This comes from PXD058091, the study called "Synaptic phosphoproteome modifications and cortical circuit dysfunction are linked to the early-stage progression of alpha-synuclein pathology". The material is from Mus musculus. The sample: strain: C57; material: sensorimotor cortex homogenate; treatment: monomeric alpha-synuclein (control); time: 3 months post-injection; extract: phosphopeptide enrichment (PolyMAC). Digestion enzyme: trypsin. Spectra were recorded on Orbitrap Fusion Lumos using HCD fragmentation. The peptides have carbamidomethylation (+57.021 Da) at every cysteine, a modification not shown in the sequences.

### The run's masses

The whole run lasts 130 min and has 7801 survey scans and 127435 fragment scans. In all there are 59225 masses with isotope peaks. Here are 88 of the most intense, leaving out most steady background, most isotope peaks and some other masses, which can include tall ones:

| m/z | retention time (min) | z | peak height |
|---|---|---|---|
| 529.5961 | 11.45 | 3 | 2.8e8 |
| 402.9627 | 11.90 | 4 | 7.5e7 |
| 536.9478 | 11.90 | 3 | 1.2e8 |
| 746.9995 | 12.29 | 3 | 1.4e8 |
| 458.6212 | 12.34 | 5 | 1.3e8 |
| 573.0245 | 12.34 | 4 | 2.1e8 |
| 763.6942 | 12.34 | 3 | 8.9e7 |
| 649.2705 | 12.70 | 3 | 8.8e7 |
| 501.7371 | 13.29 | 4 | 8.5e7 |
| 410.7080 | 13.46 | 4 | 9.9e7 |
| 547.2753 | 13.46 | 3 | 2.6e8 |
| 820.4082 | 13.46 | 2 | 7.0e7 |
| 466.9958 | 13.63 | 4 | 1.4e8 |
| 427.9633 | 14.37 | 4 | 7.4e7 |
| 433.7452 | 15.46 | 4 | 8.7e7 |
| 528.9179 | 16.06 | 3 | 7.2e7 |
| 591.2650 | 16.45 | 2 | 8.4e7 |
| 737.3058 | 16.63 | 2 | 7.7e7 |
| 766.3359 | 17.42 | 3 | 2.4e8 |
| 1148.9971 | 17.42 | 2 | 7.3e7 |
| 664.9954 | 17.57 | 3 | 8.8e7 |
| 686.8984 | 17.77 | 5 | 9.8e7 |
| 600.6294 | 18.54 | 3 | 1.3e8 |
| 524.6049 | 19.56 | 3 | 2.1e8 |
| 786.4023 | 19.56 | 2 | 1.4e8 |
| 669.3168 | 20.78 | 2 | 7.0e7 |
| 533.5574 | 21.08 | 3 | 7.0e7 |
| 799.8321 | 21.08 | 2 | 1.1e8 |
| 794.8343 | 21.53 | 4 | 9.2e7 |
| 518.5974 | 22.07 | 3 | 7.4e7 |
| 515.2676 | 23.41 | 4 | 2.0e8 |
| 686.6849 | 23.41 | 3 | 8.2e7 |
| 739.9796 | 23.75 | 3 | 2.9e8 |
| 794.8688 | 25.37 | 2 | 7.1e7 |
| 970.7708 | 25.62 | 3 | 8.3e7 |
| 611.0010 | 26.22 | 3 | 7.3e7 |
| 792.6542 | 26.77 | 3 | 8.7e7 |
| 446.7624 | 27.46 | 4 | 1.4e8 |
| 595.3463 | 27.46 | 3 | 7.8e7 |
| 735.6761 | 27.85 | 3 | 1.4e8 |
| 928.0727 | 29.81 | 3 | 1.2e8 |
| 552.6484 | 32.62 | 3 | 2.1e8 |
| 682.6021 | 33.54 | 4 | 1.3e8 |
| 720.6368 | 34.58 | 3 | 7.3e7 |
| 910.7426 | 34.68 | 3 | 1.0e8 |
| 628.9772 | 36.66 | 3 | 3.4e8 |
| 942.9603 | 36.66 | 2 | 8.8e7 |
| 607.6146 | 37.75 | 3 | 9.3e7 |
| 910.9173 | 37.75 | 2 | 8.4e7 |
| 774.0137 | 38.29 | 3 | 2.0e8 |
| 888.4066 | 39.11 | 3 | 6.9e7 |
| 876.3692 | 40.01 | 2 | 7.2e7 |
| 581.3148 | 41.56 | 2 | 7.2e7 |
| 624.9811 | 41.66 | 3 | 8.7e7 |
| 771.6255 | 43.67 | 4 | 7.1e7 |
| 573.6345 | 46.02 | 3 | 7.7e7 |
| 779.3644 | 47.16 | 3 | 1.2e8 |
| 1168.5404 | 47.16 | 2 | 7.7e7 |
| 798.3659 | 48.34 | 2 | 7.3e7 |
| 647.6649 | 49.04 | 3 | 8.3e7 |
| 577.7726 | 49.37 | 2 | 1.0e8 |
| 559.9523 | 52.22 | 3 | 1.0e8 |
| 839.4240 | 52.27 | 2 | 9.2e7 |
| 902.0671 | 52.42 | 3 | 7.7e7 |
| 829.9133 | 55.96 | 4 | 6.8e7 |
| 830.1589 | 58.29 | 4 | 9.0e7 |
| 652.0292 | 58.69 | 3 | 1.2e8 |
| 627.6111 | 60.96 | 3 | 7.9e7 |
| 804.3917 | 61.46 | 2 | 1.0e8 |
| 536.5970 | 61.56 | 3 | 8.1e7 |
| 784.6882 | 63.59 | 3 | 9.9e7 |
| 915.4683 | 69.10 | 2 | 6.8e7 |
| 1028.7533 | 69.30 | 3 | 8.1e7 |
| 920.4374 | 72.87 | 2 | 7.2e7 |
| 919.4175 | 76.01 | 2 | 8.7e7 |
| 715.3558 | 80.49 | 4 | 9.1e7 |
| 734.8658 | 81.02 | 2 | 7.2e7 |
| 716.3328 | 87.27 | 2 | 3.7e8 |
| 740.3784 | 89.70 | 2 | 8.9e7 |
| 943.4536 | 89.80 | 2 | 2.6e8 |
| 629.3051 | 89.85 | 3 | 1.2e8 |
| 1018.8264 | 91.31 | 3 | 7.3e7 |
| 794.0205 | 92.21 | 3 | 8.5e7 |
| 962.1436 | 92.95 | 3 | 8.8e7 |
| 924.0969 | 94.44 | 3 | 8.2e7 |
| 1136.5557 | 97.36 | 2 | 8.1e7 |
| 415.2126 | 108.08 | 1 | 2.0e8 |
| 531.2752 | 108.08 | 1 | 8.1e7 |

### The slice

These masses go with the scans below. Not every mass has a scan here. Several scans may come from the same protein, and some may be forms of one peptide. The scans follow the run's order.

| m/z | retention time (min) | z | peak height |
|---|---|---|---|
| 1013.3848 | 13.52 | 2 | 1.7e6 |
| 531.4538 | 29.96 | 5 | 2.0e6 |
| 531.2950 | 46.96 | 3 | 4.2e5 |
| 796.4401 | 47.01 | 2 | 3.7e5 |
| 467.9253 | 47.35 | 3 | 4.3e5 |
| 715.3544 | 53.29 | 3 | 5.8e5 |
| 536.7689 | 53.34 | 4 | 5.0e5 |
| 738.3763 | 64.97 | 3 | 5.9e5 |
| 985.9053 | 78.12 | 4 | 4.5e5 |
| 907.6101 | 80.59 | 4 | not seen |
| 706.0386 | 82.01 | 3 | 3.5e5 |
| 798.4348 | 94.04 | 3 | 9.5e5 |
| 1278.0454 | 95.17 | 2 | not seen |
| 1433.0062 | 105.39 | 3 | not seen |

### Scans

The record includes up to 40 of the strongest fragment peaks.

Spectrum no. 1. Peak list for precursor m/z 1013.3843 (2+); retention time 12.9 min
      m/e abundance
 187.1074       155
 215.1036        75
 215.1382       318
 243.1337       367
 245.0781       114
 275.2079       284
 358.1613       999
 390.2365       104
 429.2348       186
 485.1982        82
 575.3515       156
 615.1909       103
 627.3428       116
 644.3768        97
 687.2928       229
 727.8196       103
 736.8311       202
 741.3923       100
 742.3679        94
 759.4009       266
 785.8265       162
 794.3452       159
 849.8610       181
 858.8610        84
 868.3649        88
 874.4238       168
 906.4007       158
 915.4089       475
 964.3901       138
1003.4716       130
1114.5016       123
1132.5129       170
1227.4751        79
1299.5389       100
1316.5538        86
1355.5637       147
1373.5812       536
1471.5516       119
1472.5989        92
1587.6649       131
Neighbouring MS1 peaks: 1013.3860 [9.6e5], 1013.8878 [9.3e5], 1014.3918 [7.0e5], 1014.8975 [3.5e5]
Call: IEDVGS(ph)DEEDDS(ph)GKDKK (0.99)
Fragment assignments:
- int. DV-28, 187.1074
- int. DV, 215.1036
- a2, 215.1382
- b2, 243.1337
- int. ED, 245.0781
- y2, 275.2079
- b3, 358.1613
- y3, 390.2365
- y5, 575.3515
- y6-98, 644.3768
- y7-98, 759.4009
- y8-98, 874.4238
- parent-98^2, 964.3901
- y9-98, 1003.4716
- y10-98, 1132.5129
- y13-98, 1471.5516

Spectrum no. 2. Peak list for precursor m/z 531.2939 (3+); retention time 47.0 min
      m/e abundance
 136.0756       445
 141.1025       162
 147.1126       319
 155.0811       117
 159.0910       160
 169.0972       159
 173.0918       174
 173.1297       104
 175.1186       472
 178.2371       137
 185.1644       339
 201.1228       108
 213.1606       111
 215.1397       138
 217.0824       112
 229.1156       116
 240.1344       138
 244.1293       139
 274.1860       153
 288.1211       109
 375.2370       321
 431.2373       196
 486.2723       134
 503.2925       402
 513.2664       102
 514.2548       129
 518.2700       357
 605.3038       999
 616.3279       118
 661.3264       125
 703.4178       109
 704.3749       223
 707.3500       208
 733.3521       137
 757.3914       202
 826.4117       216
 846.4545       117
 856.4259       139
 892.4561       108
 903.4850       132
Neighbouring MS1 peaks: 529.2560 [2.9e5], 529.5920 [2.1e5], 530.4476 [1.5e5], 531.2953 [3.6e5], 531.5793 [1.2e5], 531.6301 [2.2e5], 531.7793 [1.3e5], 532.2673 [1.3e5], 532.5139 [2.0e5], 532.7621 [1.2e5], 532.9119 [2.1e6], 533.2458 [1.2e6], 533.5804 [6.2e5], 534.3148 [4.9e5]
Call: VLTTTALSTVSSGAQR (0.90)
Fragment assignments:
- y1, 175.1186
- a2, 185.1644
- b2, 213.1606
- y4, 431.2373
- y5, 518.2700
- y6, 605.3038
- y7, 704.3749
- y9, 892.4561

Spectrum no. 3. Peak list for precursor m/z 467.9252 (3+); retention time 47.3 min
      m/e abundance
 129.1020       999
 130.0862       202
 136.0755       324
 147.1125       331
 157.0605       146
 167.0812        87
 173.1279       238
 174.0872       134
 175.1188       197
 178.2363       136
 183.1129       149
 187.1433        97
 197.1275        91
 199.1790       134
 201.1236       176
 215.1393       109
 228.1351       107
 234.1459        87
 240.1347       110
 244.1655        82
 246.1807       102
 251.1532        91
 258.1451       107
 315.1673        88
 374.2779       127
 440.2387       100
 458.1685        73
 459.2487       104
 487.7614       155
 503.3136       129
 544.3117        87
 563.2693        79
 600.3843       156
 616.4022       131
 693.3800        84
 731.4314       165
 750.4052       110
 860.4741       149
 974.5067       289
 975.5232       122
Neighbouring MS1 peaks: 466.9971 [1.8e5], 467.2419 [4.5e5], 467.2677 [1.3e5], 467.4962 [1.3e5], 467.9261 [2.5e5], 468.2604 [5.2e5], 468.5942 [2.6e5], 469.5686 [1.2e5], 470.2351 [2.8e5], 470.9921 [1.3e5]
Call: NSLLNEDLEKVK (0.99)
Fragment assignments:
- y1-18, 129.1020
- y1-17, 130.0862
- y1, 147.1125
- a2, 174.0872
- y2, 246.1807
- b3, 315.1673
- y3, 374.2779
- y8^2, 487.7614
- y4, 503.3136
- y9^2, 544.3117
- y5, 616.4022
- y6, 731.4314
- y7, 860.4741
- y8, 974.5067

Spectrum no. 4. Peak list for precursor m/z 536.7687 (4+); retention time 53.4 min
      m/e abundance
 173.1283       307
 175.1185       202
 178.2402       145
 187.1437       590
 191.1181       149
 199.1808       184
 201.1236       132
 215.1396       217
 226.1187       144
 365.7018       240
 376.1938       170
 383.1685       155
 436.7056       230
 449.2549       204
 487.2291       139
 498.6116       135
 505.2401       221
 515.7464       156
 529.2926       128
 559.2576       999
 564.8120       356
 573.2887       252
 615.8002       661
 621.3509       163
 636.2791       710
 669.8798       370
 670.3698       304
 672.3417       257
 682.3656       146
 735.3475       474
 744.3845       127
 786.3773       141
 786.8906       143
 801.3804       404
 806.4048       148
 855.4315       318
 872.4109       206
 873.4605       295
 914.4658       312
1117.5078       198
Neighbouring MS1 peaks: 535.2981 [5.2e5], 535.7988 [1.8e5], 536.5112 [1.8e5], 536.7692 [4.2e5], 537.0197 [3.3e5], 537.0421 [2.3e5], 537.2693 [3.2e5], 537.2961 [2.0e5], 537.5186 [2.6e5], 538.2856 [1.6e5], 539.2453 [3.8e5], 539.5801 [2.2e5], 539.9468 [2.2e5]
Call: TLDKDPMLLSGTHVMEGSGR (0.99)
Fragment assignments:
- int. LS-28, 173.1283
- y1, 175.1185
- a2, 187.1437
- int. LS, 201.1236
- b2, 215.1396
- y4, 376.1938
- int. SGTH, 383.1685
- y8^2, 436.7056
- y9^2, 487.2291
- y5, 505.2401
- y10^2, 515.7464
- y11^2, 559.2576
- b5, 573.2887
- y12^2, 615.8002
- y6, 636.2791
- y13^2, 672.3417
- y7, 735.3475
- b7, 801.3804
- y8, 872.4109
- b8, 914.4658
- y11, 1117.5078

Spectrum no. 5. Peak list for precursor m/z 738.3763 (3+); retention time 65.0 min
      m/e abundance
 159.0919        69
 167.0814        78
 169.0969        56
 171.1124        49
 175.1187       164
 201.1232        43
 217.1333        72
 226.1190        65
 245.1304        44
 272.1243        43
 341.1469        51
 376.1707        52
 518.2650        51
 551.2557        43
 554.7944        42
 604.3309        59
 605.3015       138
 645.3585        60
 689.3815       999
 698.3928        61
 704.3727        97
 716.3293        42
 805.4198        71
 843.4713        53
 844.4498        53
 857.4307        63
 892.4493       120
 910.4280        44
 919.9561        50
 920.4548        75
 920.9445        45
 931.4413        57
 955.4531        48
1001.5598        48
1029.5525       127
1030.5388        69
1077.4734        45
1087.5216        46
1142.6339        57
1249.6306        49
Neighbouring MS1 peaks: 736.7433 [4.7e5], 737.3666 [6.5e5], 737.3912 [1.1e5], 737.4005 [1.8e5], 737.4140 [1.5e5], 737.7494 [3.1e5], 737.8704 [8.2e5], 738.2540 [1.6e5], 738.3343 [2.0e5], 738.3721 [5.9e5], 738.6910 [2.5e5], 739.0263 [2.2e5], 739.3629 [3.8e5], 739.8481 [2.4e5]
Call: SGS(ph)PGRVLTTTALSTVSSGAQR (0.30); else S(ph)GSPGRVLTTTALSTVSSGAQR (0.20); else SGSPGRVLTTT(ph)ALSTVSSGAQR (0.10); else SGSPGRVLT(ph)TTALSTVSSGAQR (0.10)
Fragment assignments (first sequence):
- y1, 175.1187
- y5, 518.2650
- y6, 605.3015
- y7, 704.3727
- y8, 805.4198
- y9, 892.4493
- b19^2, 920.4548

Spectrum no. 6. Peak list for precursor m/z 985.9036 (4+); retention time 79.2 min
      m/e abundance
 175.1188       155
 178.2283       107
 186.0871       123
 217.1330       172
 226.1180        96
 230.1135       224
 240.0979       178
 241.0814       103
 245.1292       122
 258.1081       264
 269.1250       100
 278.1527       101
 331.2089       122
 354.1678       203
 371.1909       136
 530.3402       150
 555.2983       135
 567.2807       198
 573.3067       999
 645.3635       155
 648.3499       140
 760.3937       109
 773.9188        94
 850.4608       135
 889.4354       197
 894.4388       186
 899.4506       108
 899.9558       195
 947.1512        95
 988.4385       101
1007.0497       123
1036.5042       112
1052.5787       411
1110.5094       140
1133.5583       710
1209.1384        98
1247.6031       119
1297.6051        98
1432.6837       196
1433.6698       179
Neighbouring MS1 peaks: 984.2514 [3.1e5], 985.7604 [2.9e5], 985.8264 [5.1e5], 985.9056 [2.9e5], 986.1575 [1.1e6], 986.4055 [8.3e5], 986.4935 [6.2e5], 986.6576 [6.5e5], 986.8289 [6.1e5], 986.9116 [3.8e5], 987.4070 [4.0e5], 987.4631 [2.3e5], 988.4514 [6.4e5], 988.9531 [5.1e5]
Call: GQTY(ph)ATEWSDDESGNPFGGNEAN(deam)GGANPFEDDAKGVR (0.75); else GQTY(ph)ATEWSDDESGNPFGGN(deam)EANGGANPFEDDAKGVR (0.15)
Fragment assignments (first sequence):
- y1, 175.1188
- b2, 186.0871
- b3-18, 269.1250
- y3, 331.2089
- y5, 530.3402
- y10^2, 567.2807
- y6, 645.3635
- y7, 760.3937
- y8, 889.4354
- y20^2, 988.4385
- y9, 1036.5042
- y22^2, 1110.5094
- y10, 1133.5583
- y11, 1247.6031
- y14, 1432.6837

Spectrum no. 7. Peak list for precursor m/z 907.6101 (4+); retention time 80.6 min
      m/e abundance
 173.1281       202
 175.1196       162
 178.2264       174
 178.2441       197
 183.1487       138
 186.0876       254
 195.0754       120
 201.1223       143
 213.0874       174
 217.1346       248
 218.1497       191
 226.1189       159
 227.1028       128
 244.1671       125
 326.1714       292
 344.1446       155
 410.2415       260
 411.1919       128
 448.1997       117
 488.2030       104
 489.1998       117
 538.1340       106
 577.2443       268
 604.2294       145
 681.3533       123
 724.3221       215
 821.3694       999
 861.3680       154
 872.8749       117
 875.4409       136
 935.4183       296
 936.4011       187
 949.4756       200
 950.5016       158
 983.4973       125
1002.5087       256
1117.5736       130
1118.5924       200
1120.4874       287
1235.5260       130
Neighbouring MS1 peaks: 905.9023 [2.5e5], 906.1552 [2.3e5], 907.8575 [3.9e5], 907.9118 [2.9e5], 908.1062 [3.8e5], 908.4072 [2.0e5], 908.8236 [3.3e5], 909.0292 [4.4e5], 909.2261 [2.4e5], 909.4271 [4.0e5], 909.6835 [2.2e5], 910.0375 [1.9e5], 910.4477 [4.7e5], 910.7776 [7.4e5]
Call: GQT(ph)YATEWSDDESGNPFGGNEANGGANPFEDDAK (0.15); else GQTYATEWS(ph)DDESGNPFGGNEANGGANPFEDDAK (0.10); else GQTY(ph)ATEWSDDESGNPFGGNEANGGANPFEDDAK (0.10); else GQTYATEWSDDES(ph)GNPFGGNEANGGANPFEDDAK (0.10)
Fragment assignments (first sequence):
- b2, 186.0876
- y2-17, 201.1223
- y2, 218.1497
- y7^2, 411.1919
- y4, 448.1997
- int. PFED, 489.1998
- y5, 577.2443
- int. PFEDD, 604.2294
- y6, 724.3221
- y7, 821.3694
- y8, 935.4183
- y11, 1120.4874

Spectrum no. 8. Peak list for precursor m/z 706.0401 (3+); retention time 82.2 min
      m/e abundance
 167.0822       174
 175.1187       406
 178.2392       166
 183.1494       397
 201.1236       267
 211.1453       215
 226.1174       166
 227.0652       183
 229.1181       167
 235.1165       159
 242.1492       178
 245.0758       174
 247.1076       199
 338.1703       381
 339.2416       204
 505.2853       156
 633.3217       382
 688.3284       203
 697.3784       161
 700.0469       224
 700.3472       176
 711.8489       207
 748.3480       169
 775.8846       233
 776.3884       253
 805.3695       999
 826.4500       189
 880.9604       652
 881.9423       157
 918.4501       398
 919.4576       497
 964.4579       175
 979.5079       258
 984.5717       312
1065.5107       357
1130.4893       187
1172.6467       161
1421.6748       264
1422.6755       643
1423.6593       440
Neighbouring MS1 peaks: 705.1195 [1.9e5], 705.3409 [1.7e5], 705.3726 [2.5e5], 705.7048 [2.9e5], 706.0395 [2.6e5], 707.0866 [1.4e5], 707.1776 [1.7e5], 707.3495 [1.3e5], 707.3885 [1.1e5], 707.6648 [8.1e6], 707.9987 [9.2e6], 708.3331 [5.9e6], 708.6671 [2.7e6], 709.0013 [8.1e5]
Call: NLKPIKPMQ(deam)FLGDEETVR (0.55); else N(deam)LKPIKPMQFLGDEETVR (0.40)
Fragment assignments (first sequence):
- y1, 175.1187
- int. LKP, 339.2416
- y5, 633.3217
- parent-18^3, 700.0469
- y6, 748.3480
- y13^2, 775.8846
- y13^2+i, 776.3884
- y7, 805.3695
- y15^2, 880.9604
- y8, 918.4501
- y9, 1065.5107
- y12, 1422.6755

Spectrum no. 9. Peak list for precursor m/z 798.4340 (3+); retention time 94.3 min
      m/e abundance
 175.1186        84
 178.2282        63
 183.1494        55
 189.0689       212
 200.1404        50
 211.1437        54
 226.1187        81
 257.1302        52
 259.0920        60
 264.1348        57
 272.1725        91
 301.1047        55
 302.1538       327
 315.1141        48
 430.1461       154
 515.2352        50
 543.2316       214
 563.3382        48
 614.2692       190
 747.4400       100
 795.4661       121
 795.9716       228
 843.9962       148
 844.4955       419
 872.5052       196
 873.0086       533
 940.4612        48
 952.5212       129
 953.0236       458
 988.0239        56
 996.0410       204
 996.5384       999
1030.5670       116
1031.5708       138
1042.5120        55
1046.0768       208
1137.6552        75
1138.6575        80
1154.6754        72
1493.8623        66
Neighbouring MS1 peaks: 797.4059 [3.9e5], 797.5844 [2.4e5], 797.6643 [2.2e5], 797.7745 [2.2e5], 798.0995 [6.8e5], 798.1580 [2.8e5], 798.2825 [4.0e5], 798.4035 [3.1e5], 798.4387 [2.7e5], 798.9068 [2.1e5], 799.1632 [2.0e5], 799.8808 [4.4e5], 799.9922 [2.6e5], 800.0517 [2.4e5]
Call: VMATSGCAAIRFIIRHTHVPR (0.90)
Fragment assignments:
- y1, 175.1186
- y2, 272.1725
- b3, 302.1538
- y14^2, 843.9962
- y16^2, 952.5212
- y17^2, 996.0410

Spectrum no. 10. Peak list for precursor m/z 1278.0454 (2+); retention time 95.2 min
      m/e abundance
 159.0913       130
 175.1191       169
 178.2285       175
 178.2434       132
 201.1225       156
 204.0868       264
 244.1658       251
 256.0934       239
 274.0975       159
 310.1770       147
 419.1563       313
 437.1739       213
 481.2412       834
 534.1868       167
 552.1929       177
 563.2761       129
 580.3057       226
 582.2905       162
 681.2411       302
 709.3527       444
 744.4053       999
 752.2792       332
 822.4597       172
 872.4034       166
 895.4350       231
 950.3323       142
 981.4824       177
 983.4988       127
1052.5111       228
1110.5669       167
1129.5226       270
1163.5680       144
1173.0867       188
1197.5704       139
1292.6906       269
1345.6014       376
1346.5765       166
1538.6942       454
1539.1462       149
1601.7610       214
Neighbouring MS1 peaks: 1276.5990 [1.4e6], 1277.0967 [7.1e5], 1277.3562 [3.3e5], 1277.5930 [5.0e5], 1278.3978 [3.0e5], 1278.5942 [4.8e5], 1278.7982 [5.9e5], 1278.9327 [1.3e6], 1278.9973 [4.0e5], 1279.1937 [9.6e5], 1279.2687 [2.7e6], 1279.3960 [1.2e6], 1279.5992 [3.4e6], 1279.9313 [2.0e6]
Call: (ac)-SGSYDEASEEITDSFWEVGNYK (0.99)
Fragment assignments:
- immonium W, 159.0913
- b3-18, 256.0934
- y2, 310.1770
- b4-18, 419.1563
- b4, 437.1739
- y4, 481.2412
- b5-18, 534.1868
- b5, 552.1929
- y5-17, 563.2761
- y5, 580.3057
- b6, 681.2411
- y6, 709.3527
- b7, 752.2792
- y7, 895.4350
- b9-18, 950.3323
- y9, 1129.5226
- y11, 1345.6014

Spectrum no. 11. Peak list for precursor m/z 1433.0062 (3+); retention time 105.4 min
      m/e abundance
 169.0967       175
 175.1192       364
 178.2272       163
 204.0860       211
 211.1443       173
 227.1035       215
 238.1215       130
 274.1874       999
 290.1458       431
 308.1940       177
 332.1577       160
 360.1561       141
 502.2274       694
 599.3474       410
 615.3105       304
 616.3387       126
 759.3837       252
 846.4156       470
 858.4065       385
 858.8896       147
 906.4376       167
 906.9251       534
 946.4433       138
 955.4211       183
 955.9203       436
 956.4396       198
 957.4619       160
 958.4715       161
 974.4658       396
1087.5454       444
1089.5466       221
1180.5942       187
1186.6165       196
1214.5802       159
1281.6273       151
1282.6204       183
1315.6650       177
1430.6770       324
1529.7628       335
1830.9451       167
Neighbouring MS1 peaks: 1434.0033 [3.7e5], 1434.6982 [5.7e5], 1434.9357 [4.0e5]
Call: FLGPEIFFHPEFAN(deam)PDFMESISDVVDEVIQSCPIDVR (0.70); else FLGPEIFFHPEFANPDFMESISDVVDEVIQSCPIDVR at M+1 (0.20)
Fragment assignments (first sequence):
- y1, 175.1192
- int. PI, 211.1443
- int. PE, 227.1035
- y2, 274.1874
- int. PDF, 360.1561
- y5, 599.3474
- y6, 759.3837
- y7, 846.4156
- y8-17, 957.4619
- y8-17+i, 958.4715
- y8, 974.4658
- y9, 1087.5454
- y10, 1186.6165
- y11, 1315.6650
- y12, 1430.6770
- y13, 1529.7628

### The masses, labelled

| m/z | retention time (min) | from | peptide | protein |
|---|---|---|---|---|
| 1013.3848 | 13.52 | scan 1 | IEDVGS(ph)DEEDDS(ph)GKDKK | Hsp90ab1 |
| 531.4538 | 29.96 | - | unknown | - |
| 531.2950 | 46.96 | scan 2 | VLTTTALSTVSSGAQR | Clasp2 |
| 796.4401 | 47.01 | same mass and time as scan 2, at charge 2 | VLTTTALSTVSSGAQR | Clasp2 |
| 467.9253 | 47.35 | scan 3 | NSLLNEDLEKVK | Pacsin1 |
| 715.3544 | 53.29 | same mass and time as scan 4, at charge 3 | TLDKDPMLLSGTHVMEGSGR | Atp2b4 |
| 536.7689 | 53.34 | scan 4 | TLDKDPMLLSGTHVMEGSGR | Atp2b4 |
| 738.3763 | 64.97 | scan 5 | SGS(ph)PGRVLTTTALSTVSSGAQR (only a guess) | Clasp2, if the peptide is right |
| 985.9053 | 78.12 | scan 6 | GQTY(ph)ATEWSDDESGNPFGGNEAN(deam)GGANPFEDDAKGVR (uncertain) | Pacsin1 |
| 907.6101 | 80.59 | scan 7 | GQT(ph)YATEWSDDESGNPFGGNEANGGANPFEDDAK (only a guess) | Pacsin1, if the peptide is right |
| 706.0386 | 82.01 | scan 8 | NLKPIKPMQ(deam)FLGDEETVR (site uncertain) | Pgam1 |
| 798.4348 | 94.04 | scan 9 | VMATSGCAAIRFIIRHTHVPR | Clasp2 |
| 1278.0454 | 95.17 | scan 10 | (ac)-SGSYDEASEEITDSFWEVGNYK | Pacsin1 |
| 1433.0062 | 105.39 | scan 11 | FLGPEIFFHPEFAN(deam)PDFMESISDVVDEVIQSCPIDVR (uncertain) | Actr3b |

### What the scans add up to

- Scans 2 and 9: 2 peptides of CLIP-associating protein 2 (Clasp2, Q8BRT1). These scans cover residues 198-218 and 473-488 of its 1286 residues. Scan 5 may belong here too.
- Scans 3, 6 and 10: 3 peptides of Protein kinase C and casein kinase substrate in neurons protein 1 (Pacsin1, Q61644). These scans cover residues 2-23, 100-111 and 350-386 of its 441 residues. Scan 7 may belong here too.